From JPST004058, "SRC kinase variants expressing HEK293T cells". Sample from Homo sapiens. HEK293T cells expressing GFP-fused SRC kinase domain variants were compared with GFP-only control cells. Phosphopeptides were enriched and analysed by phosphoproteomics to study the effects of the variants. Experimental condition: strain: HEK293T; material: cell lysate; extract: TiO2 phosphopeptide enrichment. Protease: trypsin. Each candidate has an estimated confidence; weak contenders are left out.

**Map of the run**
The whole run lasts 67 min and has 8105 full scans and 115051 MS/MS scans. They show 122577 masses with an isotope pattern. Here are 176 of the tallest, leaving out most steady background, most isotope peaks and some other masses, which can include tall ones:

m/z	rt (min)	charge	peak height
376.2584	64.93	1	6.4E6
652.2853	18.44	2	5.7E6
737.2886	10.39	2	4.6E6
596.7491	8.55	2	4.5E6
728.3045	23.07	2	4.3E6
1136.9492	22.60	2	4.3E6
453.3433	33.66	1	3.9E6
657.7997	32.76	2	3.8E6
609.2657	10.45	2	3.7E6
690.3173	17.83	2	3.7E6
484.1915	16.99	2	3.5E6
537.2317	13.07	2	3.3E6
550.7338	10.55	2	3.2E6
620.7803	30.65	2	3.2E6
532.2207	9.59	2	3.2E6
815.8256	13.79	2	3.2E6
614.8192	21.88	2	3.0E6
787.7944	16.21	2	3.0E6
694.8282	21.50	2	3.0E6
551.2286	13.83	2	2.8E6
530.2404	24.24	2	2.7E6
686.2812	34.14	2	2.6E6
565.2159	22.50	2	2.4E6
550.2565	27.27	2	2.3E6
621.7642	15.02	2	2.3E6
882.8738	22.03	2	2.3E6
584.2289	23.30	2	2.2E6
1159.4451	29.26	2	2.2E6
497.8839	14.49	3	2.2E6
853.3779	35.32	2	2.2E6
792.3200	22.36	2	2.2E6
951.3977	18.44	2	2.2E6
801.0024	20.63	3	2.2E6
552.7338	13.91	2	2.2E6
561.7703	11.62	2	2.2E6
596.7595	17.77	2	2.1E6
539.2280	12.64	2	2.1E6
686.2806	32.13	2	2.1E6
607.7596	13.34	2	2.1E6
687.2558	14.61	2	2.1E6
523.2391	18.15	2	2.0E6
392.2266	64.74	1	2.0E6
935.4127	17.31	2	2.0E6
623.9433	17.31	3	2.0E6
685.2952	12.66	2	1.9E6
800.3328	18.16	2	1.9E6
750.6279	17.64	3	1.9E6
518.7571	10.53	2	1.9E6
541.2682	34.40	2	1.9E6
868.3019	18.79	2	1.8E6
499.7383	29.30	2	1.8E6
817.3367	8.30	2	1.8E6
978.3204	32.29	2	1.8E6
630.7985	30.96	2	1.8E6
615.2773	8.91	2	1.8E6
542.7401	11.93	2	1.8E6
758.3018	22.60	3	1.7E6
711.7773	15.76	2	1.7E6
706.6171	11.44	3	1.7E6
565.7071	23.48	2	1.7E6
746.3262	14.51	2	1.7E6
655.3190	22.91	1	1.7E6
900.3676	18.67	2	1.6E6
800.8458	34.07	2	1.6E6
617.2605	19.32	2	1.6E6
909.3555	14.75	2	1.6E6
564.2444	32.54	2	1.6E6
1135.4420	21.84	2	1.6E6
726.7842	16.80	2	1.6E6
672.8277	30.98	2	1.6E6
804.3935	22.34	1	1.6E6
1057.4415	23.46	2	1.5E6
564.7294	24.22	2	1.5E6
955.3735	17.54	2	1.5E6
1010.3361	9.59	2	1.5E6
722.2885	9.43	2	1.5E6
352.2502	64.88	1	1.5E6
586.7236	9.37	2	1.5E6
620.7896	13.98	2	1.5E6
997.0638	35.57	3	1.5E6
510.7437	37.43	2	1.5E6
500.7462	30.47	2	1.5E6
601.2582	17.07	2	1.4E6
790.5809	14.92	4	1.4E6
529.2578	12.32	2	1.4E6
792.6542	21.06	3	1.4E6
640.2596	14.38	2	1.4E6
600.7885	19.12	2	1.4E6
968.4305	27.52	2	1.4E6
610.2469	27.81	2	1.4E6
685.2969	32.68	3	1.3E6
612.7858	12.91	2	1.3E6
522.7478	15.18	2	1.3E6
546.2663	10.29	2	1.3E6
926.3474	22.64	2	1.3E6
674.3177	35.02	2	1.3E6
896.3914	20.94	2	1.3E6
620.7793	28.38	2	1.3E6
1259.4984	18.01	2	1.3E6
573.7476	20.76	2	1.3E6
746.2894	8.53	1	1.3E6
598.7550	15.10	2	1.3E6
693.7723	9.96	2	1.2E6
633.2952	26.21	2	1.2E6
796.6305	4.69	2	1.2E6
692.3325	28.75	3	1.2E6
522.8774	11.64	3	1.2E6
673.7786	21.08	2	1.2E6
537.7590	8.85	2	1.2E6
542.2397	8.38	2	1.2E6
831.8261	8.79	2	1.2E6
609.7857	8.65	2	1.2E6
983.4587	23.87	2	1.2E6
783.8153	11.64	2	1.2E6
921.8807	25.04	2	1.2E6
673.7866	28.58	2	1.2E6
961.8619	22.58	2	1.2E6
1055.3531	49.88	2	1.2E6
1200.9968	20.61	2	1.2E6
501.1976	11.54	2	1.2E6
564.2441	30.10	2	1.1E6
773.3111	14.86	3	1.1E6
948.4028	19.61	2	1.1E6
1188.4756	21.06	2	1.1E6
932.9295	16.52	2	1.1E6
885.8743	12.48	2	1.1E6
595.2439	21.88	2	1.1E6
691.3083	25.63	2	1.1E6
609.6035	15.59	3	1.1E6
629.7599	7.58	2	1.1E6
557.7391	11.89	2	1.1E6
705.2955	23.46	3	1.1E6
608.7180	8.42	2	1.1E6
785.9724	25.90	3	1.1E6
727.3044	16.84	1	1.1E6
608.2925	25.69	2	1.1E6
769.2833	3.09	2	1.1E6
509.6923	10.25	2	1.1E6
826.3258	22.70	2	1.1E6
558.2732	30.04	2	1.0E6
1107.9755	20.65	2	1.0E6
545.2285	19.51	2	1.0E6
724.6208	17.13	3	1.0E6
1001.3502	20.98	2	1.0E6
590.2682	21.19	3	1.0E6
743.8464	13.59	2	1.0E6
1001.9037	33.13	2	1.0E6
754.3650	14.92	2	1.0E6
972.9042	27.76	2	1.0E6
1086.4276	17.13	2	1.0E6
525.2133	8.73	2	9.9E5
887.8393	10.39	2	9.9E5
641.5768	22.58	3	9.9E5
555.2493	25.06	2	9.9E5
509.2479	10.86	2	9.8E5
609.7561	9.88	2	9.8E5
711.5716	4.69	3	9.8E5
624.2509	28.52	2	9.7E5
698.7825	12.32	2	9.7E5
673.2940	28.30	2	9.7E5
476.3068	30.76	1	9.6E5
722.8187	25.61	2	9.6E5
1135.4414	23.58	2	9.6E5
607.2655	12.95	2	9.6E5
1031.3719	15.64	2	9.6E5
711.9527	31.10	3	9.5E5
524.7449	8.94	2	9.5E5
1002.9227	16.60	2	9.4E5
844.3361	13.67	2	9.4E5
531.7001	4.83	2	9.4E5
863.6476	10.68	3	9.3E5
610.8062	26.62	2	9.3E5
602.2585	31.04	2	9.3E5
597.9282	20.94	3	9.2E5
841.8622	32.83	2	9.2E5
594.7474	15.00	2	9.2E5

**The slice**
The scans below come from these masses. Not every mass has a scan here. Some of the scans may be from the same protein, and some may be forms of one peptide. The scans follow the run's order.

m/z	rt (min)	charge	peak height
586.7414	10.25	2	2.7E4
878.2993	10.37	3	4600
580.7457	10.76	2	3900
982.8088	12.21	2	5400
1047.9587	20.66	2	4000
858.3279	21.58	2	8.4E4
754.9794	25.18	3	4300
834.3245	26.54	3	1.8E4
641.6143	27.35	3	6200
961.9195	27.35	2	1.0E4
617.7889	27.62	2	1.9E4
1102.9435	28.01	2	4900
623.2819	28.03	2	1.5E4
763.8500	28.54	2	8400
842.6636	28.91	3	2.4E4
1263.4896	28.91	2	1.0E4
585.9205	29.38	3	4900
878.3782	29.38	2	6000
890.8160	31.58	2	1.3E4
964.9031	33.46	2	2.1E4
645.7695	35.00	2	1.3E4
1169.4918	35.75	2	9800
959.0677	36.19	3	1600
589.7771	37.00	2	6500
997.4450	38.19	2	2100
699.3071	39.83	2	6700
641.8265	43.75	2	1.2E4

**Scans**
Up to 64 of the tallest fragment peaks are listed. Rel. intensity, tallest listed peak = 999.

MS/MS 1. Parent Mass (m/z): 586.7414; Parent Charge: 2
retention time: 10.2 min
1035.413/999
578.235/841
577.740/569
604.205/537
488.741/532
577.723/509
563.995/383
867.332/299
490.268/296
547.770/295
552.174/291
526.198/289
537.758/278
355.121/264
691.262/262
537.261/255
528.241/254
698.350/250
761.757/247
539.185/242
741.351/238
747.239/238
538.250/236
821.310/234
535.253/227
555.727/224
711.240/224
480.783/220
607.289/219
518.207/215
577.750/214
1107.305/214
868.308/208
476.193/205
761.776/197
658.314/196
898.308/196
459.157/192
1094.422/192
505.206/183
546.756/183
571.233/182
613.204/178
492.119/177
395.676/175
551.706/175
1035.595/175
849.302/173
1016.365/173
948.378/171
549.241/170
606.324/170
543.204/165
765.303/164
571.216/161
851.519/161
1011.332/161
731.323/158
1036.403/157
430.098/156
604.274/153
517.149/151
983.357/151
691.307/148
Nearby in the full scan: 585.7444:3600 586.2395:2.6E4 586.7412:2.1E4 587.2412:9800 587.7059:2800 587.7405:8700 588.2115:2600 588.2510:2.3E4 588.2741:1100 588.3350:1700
Likeliest peptide: HSVY[Phospho]DTTNR - 0.90
Source protein: Dystonin (DST, Q03001)
Assignments: 1035.413: y8 | 578.235: precursor-NH3++ | 577.740: precursor-H2O++ | 537.758: precursor-H3PO4++ | 518.207: y8++ | 849.302: y6 | 948.378: y7

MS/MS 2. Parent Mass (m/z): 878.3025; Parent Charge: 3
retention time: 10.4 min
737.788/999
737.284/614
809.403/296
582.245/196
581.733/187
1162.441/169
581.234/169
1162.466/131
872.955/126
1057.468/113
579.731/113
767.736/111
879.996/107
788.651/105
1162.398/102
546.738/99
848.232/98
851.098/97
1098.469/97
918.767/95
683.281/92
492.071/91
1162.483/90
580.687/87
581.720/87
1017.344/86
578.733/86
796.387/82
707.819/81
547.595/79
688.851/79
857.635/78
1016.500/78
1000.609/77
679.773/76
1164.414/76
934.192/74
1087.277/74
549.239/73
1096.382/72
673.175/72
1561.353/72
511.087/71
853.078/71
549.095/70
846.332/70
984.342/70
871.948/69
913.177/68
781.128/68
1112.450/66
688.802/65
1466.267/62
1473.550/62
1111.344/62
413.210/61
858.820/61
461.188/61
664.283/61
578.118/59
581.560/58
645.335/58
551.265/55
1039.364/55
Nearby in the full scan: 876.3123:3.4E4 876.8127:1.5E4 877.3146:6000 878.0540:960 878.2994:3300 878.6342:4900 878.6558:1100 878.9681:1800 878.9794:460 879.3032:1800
Likeliest peptide: KM[Oxidation]S[Phospho]DDEDDDEEEY[Phospho]GKEEHEK - 0.60
Source protein: Transcription elongation factor SPT6 (SUPT6H, Q7KZ85), if the peptide is right
Assignments: 767.736: b12++ | 413.210: y3 | 858.820: y13++

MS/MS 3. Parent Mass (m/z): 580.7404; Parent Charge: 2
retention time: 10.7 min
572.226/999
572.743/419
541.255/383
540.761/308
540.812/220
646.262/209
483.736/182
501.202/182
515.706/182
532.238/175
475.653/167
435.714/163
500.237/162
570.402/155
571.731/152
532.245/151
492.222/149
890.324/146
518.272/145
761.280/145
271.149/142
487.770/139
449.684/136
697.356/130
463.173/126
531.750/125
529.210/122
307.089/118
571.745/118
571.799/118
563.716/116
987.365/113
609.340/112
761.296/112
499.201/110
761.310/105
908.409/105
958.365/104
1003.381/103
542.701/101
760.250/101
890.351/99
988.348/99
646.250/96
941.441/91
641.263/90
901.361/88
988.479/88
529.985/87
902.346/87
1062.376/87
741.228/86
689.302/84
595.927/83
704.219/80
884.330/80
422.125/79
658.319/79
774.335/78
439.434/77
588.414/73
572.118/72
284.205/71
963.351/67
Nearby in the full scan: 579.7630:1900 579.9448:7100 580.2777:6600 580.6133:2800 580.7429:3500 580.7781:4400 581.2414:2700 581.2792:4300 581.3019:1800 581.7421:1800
Likeliest peptide: NREDY[Phospho]VER - 0.90
Source protein: Ligand-dependent nuclear receptor corepressor-like protein (LCORL, Q8N3X6)
Assignments: 572.226: precursor-NH3++ | 646.262: y4 | 571.731: precursor-H2O++ | 890.324: y6 | 761.280: y5 | 271.149: b2 | 531.750: precursor-H3PO4++ | 741.228: b5-NH3

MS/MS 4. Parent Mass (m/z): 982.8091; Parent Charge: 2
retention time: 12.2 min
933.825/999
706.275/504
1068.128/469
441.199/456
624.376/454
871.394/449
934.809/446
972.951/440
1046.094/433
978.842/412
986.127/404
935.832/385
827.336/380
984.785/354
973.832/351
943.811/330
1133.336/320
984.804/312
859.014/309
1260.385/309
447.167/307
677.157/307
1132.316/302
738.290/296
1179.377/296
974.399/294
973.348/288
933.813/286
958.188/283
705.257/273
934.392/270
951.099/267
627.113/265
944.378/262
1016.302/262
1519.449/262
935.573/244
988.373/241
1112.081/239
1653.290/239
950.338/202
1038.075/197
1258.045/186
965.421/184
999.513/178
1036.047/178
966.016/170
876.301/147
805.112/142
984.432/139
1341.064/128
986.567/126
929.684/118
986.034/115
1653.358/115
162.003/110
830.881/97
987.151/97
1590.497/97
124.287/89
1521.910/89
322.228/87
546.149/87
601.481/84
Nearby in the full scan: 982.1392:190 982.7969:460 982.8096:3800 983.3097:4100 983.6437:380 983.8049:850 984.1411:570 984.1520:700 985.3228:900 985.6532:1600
Likeliest peptide: KMS[Phospho]DDEDDDEEEY[Phospho]GK - 0.90
Source protein: Transcription elongation factor SPT6 (SUPT6H, Q7KZ85)
Assignments: 1260.385: b10 | 447.167: y3 | 1179.377: y9 | 933.813: precursor-H3PO4++ | 705.257: y5 | 1016.302: b8

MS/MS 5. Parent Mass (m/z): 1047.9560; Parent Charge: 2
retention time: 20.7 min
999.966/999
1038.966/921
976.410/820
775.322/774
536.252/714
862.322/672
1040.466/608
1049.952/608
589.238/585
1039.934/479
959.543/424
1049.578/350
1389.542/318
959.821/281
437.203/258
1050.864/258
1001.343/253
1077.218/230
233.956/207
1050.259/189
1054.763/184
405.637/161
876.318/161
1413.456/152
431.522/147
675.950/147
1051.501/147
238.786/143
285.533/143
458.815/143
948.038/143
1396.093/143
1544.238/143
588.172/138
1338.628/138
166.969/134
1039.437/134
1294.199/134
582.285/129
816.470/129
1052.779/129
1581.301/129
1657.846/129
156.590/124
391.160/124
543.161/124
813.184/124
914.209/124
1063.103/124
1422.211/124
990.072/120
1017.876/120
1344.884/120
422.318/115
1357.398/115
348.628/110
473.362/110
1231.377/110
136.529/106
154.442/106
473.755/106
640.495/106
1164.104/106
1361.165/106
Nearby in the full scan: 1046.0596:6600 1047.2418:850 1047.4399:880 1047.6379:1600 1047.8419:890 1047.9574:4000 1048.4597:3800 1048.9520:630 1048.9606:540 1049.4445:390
Likeliest peptide: T[Phospho]GVHHYSGNNIELGTAC[Carbamidomethyl]GK - 0.25 / TGVHHY[Phospho]SGNNIELGTAC[Carbamidomethyl]GK - 0.20 / PAGSGGGGGEAAT[Phospho]WGHRFWR at M+1 - 0.10 / TGVHHYS[Phospho]GNNIELGTAC[Carbamidomethyl]GK - 0.05
Source protein: Large ribosomal subunit protein eL30 (RPL30, P62888), if the peptide is right
Assignments, assuming the first: 1038.966: precursor-H2O++ | 536.252: y5 | 862.322: b7 | 1389.542: b12 | 1039.437: precursor-NH3++

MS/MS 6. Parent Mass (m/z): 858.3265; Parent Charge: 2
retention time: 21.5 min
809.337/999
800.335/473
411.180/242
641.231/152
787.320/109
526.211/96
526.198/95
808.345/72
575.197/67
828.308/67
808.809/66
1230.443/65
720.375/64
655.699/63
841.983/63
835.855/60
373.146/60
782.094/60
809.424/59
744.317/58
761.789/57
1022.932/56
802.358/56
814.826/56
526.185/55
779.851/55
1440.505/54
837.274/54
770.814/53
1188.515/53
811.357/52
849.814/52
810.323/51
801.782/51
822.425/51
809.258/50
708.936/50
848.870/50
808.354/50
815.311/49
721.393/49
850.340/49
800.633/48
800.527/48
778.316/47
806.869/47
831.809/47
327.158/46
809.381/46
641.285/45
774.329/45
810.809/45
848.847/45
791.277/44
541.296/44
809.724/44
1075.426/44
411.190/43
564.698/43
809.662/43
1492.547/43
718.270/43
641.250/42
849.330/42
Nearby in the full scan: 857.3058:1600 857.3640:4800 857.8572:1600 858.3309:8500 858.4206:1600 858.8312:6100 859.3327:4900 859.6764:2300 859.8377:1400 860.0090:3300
Likeliest peptide: SHWDDSTS[Phospho]DSELEK - 0.30 / SHWDDS[Phospho]TSDSELEK - 0.25 / SHWDDSTSDS[Phospho]ELEK - 0.20 / SHWDDST[Phospho]SDSELEK - 0.10
The peaks do not settle the modification site.
Source protein: Microtubule-associated protein 1A (MAP1A, P78559)
Assignments, assuming the first: 809.337: precursor-H3PO4++ | 411.180: b3 | 641.231: b5 | 526.211: b4 | 1440.505: b12 | 849.814: precursor-NH3++ | 1075.426: y9 | 849.330: precursor-H2O++

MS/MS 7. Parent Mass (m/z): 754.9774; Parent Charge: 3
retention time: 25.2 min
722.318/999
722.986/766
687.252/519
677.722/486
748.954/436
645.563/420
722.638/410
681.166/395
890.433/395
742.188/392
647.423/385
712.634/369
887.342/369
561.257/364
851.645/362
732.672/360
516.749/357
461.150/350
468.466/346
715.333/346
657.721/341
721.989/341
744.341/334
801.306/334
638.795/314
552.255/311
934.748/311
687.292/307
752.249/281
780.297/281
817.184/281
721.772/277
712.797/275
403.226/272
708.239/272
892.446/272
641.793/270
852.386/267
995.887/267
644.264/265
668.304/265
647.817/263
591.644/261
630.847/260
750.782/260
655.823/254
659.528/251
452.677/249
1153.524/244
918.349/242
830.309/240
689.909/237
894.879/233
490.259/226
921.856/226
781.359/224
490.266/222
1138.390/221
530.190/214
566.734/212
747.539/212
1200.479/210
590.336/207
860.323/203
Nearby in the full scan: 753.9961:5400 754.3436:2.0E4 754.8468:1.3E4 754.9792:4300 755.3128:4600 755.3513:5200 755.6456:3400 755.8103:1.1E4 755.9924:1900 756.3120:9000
Likeliest peptide: HKEPGS[Phospho]GSGGGVY[Phospho]WVDSQQK - 0.50 / HKEPGSGS[Phospho]GGGVY[Phospho]WVDSQQK - 0.35
The peaks do not settle the modification site.
Source protein: Exosome complex component RRP40 (EXOSC3, Q9NQT5)
Assignments, assuming the first: 722.318: precursor-H3PO4+++ | 687.252: b13++ | 890.433: y7 | 887.342: b16++ | 516.749: b12-H3PO4++ | 780.297: b14++ | 403.226: y3 | 490.259: y4 | 921.856: b17-H2O++ | 860.323: b8

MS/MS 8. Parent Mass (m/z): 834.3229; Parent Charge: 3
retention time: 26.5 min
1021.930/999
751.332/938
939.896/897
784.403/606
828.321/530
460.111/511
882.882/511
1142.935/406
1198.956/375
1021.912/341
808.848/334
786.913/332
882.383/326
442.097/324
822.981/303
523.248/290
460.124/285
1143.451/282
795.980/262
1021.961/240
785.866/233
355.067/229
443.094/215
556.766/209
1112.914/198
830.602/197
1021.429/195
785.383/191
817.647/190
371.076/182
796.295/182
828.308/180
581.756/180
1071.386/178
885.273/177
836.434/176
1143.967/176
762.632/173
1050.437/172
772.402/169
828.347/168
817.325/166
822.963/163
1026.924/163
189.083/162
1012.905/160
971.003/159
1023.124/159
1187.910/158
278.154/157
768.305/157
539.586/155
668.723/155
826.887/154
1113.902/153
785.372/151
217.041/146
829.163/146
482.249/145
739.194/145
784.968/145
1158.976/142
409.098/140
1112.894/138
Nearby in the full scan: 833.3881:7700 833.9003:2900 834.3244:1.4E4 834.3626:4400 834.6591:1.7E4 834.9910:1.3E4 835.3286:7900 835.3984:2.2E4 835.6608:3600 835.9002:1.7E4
Likeliest peptide: DTY[Phospho]YDFDAEAADHKQEEDMK - 0.90
Source protein: Transcription elongation factor SPT6 (SUPT6H, Q7KZ85)
Assignments: 751.332: y13++ | 939.896: y16++ | 828.321: precursor-H2O+++ | 460.111: b3 | 882.882: y15++ M+1 | 1142.935: y18++ | 808.848: y14++ | 882.383: y15++ | 442.097: b3-H2O | 795.980: y19+++ | 1021.429: y17++ | 885.273: b6 | 1012.905: y17-NH3++ | 278.154: y2

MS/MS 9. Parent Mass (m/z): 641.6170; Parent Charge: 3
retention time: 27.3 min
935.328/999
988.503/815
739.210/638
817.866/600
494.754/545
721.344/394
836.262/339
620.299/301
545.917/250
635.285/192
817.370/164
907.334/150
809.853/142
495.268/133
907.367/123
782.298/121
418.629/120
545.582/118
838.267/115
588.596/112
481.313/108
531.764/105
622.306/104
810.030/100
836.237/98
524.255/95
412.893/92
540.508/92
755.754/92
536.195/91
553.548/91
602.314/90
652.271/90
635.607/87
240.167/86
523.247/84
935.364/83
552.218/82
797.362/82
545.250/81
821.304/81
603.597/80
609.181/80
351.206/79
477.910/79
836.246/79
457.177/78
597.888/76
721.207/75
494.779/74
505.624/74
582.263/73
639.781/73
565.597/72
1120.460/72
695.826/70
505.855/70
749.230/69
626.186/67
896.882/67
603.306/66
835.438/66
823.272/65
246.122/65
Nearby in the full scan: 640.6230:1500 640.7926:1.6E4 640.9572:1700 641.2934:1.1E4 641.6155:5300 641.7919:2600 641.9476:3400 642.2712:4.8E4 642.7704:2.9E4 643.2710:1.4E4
Likeliest peptide: DHY[Phospho]QDPVPGITPSSSSR - 0.90
Source protein: Transcription elongation factor SPT6 (SUPT6H, Q7KZ85)
Assignments: 935.328: b7 | 988.503: y10 | 739.210: b5 | 494.754: y10++ | 721.344: y7 | 836.262: b6 | 620.299: y6 | 907.334: a7 | 418.629: b6++ | 536.195: b9-H2O++ | 652.271: b11++ | 635.607: precursor-H2O+++ | 523.247: y5

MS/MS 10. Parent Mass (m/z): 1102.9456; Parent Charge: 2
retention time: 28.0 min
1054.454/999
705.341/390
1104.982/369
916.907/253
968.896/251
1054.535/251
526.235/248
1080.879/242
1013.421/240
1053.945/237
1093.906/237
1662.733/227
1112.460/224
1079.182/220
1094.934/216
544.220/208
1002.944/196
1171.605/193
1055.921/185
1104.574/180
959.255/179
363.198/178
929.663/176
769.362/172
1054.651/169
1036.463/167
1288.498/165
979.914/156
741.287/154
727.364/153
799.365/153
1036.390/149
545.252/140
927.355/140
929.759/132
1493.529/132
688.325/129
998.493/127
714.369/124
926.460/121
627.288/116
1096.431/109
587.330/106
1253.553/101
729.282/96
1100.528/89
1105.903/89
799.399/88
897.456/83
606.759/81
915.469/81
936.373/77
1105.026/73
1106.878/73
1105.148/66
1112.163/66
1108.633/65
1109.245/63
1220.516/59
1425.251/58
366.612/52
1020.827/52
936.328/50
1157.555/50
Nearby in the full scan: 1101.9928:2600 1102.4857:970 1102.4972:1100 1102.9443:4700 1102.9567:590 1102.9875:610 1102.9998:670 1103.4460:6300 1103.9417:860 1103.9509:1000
Likeliest peptide: KLDVEEPDS[Phospho]ANSSFY[Phospho]STR - 0.75 / KLDVEEPDS[Phospho]ANSS[Phospho]FYSTR - 0.05
The peaks do not settle the modification site.
Source protein: Nuclear mitotic apparatus protein 1 (NUMA1, Q14980), if the peptide is right
Assignments, assuming the first: 1053.945: precursor-H3PO4++ | 1112.460: y9 | 363.198: y3 | 927.355: y7 | 714.369: b6 | 926.460: b8

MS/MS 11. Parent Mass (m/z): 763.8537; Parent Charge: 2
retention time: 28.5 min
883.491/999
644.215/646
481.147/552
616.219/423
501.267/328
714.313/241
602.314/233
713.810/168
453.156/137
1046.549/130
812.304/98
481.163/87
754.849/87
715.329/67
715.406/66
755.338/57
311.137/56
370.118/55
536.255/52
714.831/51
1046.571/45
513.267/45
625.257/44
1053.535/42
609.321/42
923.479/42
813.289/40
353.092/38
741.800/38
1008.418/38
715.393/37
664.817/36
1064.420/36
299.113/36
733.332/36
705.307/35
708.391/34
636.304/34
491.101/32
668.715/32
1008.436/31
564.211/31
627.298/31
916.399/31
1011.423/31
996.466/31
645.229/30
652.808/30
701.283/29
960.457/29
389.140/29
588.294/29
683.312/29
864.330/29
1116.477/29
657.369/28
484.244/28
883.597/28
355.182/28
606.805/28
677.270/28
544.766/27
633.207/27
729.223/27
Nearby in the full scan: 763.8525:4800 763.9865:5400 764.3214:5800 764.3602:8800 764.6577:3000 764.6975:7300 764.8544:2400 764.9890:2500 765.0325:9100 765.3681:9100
Likeliest peptide: HEEEATDITPAADK - 0.60
Source protein: Zinc finger protein 646 (ZNF646, O15015), if the peptide is right
Assignments: 501.267: y5 | 602.314: y6 | 812.304: b7 | 754.849: precursor-H2O++ | 755.338: precursor-NH3++ | 715.393: y7 | 1008.436: b9-H2O | 484.244: y5-NH3

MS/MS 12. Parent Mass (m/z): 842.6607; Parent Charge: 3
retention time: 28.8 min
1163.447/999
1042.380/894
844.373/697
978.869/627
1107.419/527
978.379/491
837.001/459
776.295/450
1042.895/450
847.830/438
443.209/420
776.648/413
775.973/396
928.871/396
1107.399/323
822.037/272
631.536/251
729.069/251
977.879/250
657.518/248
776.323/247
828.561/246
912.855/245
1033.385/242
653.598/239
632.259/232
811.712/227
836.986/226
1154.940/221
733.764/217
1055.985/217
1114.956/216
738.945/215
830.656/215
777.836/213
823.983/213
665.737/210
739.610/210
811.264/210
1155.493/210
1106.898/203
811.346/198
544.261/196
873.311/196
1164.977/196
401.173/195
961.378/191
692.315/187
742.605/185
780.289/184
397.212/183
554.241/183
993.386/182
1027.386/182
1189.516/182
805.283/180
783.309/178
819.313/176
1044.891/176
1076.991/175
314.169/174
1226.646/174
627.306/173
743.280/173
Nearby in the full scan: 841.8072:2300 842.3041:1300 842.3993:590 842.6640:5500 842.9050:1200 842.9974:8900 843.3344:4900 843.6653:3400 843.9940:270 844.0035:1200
Likeliest peptide: AELEEMEEVHPS[Phospho]DEEEEDATK - 0.85
Source protein: Microtubule-associated protein 1A (MAP1A, P78559)
Assignments: 1163.447: y19++ | 1042.380: y17++ | 978.379: y16++ M+1 | 847.830: y14++ | 443.209: b4 | 928.871: y16-H3PO4++ | 1107.399: y18++ M+1 | 977.879: y16++ | 1033.385: y17-H2O++ | 836.986: precursor-NH3+++ | 1154.940: y19-NH3++ | 733.764: y12++ | 1106.898: y18++ | 961.378: b8 | 692.315: y6 | 554.241: b5-H2O | 993.386: y17-H3PO4++ | 783.309: y13++ | 314.169: b3

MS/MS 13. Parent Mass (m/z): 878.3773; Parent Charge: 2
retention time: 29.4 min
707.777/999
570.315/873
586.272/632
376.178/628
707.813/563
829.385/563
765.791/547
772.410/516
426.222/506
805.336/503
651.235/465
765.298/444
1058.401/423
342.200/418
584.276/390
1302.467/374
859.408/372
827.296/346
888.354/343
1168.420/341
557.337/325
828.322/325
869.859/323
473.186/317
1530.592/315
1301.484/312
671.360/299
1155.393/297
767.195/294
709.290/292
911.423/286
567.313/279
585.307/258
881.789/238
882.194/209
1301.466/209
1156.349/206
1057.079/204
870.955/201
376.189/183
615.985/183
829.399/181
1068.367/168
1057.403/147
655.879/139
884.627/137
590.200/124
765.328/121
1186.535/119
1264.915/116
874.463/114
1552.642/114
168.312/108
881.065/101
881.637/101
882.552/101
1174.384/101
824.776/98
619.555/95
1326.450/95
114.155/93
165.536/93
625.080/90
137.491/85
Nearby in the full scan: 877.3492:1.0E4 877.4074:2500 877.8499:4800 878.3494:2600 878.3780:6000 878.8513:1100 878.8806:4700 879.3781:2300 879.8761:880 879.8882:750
Likeliest peptide: LLDIDETEY[Phospho]HADGGK - 0.99
Source protein: Receptor tyrosine-protein kinase erbB-2 (ERBB2, P04626)
Assignments: 707.777: y12++ | 570.315: b5 | 376.178: y4 | 829.385: precursor-H3PO4++ | 805.336: b14++ | 651.235: y11++ | 765.298: y13++ | 342.200: b3 | 584.276: y6 | 827.296: y7 | 1168.420: y10-H2O | 869.859: precursor-NH3++ | 473.186: int. DIDE | 911.423: b8-H2O | 1301.466: y11 | 1057.403: y9 | 1552.642: b13

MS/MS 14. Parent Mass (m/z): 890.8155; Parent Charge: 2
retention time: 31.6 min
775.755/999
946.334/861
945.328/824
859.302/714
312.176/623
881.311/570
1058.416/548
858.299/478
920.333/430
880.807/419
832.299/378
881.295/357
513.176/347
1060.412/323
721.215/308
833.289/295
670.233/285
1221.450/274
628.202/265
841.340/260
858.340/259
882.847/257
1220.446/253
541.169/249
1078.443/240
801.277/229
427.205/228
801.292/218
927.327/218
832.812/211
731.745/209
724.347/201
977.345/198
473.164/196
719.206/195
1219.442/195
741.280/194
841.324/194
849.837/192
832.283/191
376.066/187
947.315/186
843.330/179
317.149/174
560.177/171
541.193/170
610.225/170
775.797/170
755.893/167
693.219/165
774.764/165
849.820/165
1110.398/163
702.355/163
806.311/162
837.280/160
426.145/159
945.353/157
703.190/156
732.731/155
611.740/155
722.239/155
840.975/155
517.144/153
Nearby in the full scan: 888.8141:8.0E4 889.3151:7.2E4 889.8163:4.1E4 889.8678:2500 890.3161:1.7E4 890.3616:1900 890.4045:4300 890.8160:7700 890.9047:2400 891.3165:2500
Likeliest peptide: unidentified

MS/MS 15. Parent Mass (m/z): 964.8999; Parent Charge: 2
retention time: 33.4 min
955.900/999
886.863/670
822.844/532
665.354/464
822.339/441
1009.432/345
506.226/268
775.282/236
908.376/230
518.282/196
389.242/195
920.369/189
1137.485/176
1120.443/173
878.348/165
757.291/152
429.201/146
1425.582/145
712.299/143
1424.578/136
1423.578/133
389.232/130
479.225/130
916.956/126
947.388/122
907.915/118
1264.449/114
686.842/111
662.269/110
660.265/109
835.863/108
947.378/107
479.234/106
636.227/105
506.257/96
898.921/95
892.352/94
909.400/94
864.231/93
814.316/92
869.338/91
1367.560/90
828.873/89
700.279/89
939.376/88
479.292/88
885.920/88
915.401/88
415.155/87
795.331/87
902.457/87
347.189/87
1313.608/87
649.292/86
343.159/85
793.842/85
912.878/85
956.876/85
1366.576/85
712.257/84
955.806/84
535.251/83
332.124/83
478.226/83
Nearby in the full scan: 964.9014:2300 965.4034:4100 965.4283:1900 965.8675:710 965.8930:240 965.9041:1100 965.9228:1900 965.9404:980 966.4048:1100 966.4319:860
Likeliest peptide: GVEGYGNDQTY[Phospho]FEEIK - 0.99
Source protein: Transcription elongation factor SPT6 (SUPT6H, Q7KZ85)
Assignments: 955.900: precursor-H2O++ | 886.863: y14++ | 822.844: y13++ M+1 | 665.354: y5 | 822.339: y13++ | 1009.432: y7 | 506.226: b5 | 775.282: b8-NH3 | 908.376: y6 | 518.282: y4 | 389.242: y3 | 920.369: b9 | 1137.485: y8 | 1120.443: y8-NH3 | 878.348: y14-NH3++ | 1425.582: y11 M+2 | 712.299: y11++ | 1424.578: y11 M+1 | 1423.578: y11 | 1264.449: b11 | 660.265: b7-NH3 | 415.155: int. GNDQ | 343.159: b4 | 1366.576: y10

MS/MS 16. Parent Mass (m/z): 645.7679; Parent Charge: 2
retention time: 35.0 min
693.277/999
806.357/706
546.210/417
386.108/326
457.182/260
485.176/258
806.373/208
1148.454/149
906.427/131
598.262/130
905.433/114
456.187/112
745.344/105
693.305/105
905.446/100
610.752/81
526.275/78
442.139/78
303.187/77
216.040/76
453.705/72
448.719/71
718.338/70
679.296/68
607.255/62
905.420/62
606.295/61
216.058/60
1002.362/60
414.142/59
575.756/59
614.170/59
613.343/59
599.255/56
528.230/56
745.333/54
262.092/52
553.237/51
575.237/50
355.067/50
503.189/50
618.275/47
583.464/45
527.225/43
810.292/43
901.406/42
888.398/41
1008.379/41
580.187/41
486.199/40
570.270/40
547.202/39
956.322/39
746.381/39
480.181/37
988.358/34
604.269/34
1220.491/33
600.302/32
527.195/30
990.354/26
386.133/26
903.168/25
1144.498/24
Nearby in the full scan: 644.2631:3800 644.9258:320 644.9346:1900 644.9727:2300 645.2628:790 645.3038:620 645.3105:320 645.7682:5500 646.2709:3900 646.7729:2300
Likeliest peptide: AAY[Phospho]VLFY[Phospho]QR - 0.99
Source protein: Ubiquitin carboxyl-terminal hydrolase 11 (USP11, P51784) (or a close relative)
Assignments: 693.277: y4 | 806.357: y5 | 546.210: y3 | 386.108: b3 | 457.182: a4 | 485.176: b4 | 1148.454: y7 | 598.262: b5 | 905.433: y6 | 456.187: int. Y[Phospho]VL | 216.040: Imm-Y(ph) | 414.142: int. AY[Phospho]V | 745.333: b6 | 527.225: int. AY[Phospho]VL | 888.398: y6-NH3 | 570.270: a5 | 988.358: b7

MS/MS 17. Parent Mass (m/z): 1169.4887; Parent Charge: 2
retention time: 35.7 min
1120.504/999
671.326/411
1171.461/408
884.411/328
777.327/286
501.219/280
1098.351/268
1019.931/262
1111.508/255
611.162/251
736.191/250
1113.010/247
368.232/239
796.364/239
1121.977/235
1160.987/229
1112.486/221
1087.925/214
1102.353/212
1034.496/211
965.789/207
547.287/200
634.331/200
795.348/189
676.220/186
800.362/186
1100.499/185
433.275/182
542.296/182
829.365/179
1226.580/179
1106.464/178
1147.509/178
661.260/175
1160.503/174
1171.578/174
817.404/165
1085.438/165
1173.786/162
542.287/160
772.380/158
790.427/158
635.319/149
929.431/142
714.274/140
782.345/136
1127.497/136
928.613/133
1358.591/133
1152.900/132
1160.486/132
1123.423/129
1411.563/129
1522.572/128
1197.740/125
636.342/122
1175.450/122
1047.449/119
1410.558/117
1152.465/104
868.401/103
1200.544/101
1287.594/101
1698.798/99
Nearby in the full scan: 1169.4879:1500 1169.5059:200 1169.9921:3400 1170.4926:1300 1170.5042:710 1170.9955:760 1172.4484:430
Likeliest peptide: VAELEEEQSQGSS[Phospho]SYSDWVK - 0.60 / VAELEEEQSQGS[Phospho]SSYSDWVK - 0.20 / VAELEEEQSQGSSS[Phospho]YSDWVK - 0.10
The peaks do not settle the modification site.
Source protein: Microtubule-associated protein 1A (MAP1A, P78559)
Assignments, assuming the first: 1120.504: precursor-H3PO4++ | 671.326: b6 | 884.411: y7 | 501.219: int. ELEE | 1019.931: y17++ | 1160.987: precursor-NH3++ | 547.287: y4 | 634.331: y5 | 800.362: b7 | 542.287: b5 | 772.380: a7 | 782.345: b7-H2O | 1160.486: precursor-H2O++ | 1411.563: y12 M+1 | 1410.558: y12 | 1200.544: b11 | 1287.594: b12

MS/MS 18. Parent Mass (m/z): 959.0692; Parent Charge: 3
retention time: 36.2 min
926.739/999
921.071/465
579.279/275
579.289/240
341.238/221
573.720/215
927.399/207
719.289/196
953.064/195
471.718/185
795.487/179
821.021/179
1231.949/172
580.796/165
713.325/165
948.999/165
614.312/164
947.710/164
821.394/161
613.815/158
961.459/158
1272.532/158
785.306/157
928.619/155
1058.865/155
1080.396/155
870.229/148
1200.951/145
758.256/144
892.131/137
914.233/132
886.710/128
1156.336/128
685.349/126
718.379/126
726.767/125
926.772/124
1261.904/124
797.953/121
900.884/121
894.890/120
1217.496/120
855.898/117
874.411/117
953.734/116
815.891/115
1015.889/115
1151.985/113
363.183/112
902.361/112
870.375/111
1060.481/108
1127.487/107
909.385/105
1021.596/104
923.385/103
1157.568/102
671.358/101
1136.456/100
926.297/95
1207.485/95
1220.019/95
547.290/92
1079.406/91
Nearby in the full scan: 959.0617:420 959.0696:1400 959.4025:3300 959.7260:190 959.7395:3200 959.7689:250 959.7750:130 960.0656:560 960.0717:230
Likeliest peptide: DSGQWHYFDDNSVS[Phospho]PVNENQIESK - 0.60 / DSGQWHY[Phospho]FDDNSVSPVNENQIESK - 0.20 / DSGQWHYFDDNS[Phospho]VSPVNENQIESK - 0.05
The peaks do not settle the modification site.
Source protein: Ubiquitin carboxyl-terminal hydrolase 11 (USP11, P51784)
Assignments, assuming the first: 579.289: y10++ | 953.064: precursor-H2O+++ | 614.312: y11-H3PO4++ M+1 | 821.394: y15-H3PO4++ | 613.815: y11-H3PO4++ | 961.459: y8 | 1272.532: b22-H3PO4++ | 718.379: y6 | 726.767: b12++ | 363.183: y3 | 870.375: y15++ | 1157.568: y10 | 1136.456: b9 | 1079.406: b18++

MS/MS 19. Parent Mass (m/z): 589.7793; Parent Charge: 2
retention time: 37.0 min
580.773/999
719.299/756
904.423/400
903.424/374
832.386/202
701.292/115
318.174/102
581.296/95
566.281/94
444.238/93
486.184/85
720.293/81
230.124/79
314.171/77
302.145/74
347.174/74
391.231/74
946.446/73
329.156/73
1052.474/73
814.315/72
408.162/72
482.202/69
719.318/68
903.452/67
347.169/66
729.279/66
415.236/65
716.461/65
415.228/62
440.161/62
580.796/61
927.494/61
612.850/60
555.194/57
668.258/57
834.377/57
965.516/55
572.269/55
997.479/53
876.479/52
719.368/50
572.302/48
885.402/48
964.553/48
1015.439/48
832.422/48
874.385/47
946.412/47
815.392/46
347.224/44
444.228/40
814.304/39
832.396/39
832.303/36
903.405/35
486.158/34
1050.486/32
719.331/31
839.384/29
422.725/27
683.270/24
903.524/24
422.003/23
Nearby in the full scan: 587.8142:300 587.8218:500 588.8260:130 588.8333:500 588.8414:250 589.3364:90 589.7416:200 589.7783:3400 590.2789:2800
Likeliest peptide: QFAIEY[Phospho]ISK - 0.99
Source protein: Ligand-dependent nuclear receptor corepressor-like protein (LCORL, Q8N3X6)
Assignments: 580.773: precursor-H2O++ | 719.299: y5 | 904.423: y7 M+1 | 903.424: y7 | 832.386: y6 | 701.292: y5-H2O | 314.171: int. AIE | 329.156: b3-H2O | 814.315: b6-H2O | 347.169: b3 | 572.269: b5-NH3 | 885.402: y7-H2O | 347.224: y3 | 1050.486: y8

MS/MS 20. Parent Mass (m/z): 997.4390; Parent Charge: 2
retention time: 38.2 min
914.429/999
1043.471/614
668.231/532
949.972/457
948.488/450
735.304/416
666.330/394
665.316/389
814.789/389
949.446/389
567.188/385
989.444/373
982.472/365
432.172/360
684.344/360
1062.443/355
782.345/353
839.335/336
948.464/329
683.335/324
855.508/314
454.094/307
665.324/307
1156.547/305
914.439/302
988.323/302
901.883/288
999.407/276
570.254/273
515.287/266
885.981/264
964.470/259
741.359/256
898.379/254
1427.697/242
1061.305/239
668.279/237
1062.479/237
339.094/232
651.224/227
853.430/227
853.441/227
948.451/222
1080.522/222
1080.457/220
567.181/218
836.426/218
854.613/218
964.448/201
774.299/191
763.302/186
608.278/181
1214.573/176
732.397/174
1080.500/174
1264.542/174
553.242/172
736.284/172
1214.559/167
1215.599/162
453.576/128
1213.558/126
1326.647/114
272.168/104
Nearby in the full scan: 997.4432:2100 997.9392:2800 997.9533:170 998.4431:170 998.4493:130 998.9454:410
Likeliest peptide: S[Phospho]GGGDLTLGLEPSEEEAPR - 0.99
Source protein: Receptor tyrosine-protein kinase erbB-2 (ERBB2, P04626)
Assignments: 914.429: y8 | 1043.471: y9 | 668.231: b7 | 982.472: b11-H3PO4 | 1062.443: b11-H2O | 683.335: b8-H3PO4 | 454.094: b5 | 1156.547: y10 | 570.254: b7-H3PO4 | 1427.697: y13 | 853.441: b10-H3PO4 | 948.451: precursor-H3PO4++ | 1080.457: b11 | 567.181: b6 | 763.302: b8-H2O | 1264.542: b13 | 1214.559: y11 M+1 | 1213.558: y11 | 1326.647: y12 | 272.168: y2

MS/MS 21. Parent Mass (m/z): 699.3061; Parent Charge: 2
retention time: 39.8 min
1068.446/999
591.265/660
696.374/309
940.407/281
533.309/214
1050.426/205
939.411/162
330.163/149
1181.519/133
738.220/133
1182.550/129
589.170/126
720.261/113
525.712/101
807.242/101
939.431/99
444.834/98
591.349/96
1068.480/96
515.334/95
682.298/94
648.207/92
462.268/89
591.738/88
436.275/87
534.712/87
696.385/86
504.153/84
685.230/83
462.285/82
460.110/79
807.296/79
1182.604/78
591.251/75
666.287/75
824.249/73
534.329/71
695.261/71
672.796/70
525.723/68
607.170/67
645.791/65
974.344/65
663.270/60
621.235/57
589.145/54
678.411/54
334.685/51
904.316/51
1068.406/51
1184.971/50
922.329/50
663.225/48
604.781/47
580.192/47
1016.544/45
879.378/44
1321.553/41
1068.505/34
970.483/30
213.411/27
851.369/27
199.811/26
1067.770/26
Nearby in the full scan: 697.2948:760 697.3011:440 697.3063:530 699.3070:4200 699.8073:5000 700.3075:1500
Likeliest peptide: SEIEY[Phospho]YAMLAK - 0.98
Source protein: Large ribosomal subunit protein eL30 (RPL30, P62888)
Assignments: 1068.446: y8 | 591.265: y9++ | 696.374: y6 | 533.309: y5 | 1050.426: y8-H2O | 939.411: y7 | 330.163: b3 | 1181.519: y9 | 462.268: y4 | 525.723: y8-H2O++

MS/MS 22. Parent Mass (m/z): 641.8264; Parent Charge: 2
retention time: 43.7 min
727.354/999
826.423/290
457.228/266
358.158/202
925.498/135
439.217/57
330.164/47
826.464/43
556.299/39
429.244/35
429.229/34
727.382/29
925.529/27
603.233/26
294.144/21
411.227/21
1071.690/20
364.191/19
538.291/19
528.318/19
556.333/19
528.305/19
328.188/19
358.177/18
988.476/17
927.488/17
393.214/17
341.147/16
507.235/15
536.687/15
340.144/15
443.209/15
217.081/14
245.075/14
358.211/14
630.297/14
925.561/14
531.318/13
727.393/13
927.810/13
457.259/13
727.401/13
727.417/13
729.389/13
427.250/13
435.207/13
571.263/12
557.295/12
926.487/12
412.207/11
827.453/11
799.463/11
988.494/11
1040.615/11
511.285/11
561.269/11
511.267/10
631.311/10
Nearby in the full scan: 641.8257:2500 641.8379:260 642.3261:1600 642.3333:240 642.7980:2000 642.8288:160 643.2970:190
Likeliest peptide: EDIVVPVY[Phospho]LR - 0.99
Source protein: Ubiquitin carboxyl-terminal hydrolase 11 (USP11, P51784)
Assignments: 727.354: y5 | 826.423: y6 | 457.228: b4 | 358.158: b3 | 925.498: y7 | 439.217: b4-H2O | 330.164: a3 | 556.299: b5 | 538.291: b5-H2O | 528.305: a5 | 328.188: int. DIV | 340.144: b3-H2O | 217.081: a2 | 245.075: b2 | 630.297: y4 | 511.285: y8-NH3++

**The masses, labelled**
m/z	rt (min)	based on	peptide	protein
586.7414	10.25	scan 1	HSVY[Phospho]DTTNR	DST
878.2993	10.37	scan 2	KM[Oxidation]S[Phospho]DDEDDDEEEY[Phospho]GKEEHEK (uncertain)	SUPT6H, if the peptide is right
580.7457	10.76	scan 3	NREDY[Phospho]VER	LCORL
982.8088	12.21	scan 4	KMS[Phospho]DDEDDDEEEY[Phospho]GK	SUPT6H
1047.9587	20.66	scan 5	T[Phospho]GVHHYSGNNIELGTAC[Carbamidomethyl]GK (only a guess)	RPL30, if the peptide is right
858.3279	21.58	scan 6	SHWDDSTS[Phospho]DSELEK (site uncertain)	MAP1A
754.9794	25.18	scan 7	HKEPGS[Phospho]GSGGGVY[Phospho]WVDSQQK (site uncertain)	EXOSC3
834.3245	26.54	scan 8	DTY[Phospho]YDFDAEAADHKQEEDMK	SUPT6H
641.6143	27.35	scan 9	DHY[Phospho]QDPVPGITPSSSSR	SUPT6H
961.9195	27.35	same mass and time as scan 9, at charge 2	DHY[Phospho]QDPVPGITPSSSSR	SUPT6H
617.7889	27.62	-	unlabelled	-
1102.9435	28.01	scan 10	KLDVEEPDS[Phospho]ANSSFY[Phospho]STR (uncertain)	NUMA1, if the peptide is right
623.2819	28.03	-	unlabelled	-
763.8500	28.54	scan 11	HEEEATDITPAADK (uncertain)	ZNF646, if the peptide is right
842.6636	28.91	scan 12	AELEEMEEVHPS[Phospho]DEEEEDATK	MAP1A
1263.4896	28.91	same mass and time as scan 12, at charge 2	AELEEMEEVHPS[Phospho]DEEEEDATK	MAP1A
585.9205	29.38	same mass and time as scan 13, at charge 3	LLDIDETEY[Phospho]HADGGK	ERBB2
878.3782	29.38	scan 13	LLDIDETEY[Phospho]HADGGK	ERBB2
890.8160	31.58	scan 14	unlabelled	-
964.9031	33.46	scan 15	GVEGYGNDQTY[Phospho]FEEIK	SUPT6H
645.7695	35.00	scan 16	AAY[Phospho]VLFY[Phospho]QR	USP11 (or a close relative)
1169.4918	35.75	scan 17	VAELEEEQSQGSS[Phospho]SYSDWVK (site uncertain)	MAP1A
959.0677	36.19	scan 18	DSGQWHYFDDNSVS[Phospho]PVNENQIESK (site uncertain)	USP11
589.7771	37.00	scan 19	QFAIEY[Phospho]ISK	LCORL
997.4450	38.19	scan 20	S[Phospho]GGGDLTLGLEPSEEEAPR	ERBB2
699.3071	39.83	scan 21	SEIEY[Phospho]YAMLAK	RPL30
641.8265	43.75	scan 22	EDIVVPVY[Phospho]LR	USP11

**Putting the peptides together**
- Scans 3 and 19: 2 peptides of Ligand-dependent nuclear receptor corepressor-like protein (LCORL, Q8N3X6). These scans cover residues 167-175 and 264-271 of its 602 residues.
- Scans 4, 8, 9 and 15: 4 peptides of Transcription elongation factor SPT6 (SUPT6H, Q7KZ85). These scans cover residues 123-137, 675-690, 1298-1317 and 1513-1529 of its 1726 residues. Scan 2 may belong here too.
- Scans 6, 12 and 17: 3 peptides of Microtubule-associated protein 1A (MAP1A, P78559). These scans cover residues 106-125, 656-676 and 2099-2112 of its 2803 residues.
- Scans 13 and 20: 2 peptides of Receptor tyrosine-protein kinase erbB-2 (ERBB2, P04626). These scans cover residues 869-883 and 1054-1072 of its 1255 residues.
- Scans 16, 18 and 22: 3 peptides of Ubiquitin carboxyl-terminal hydrolase 11 (USP11, P51784). These scans cover residues 586-595 and 897-929 of its 963 residues. 1 of the peptides could also come from a close relative.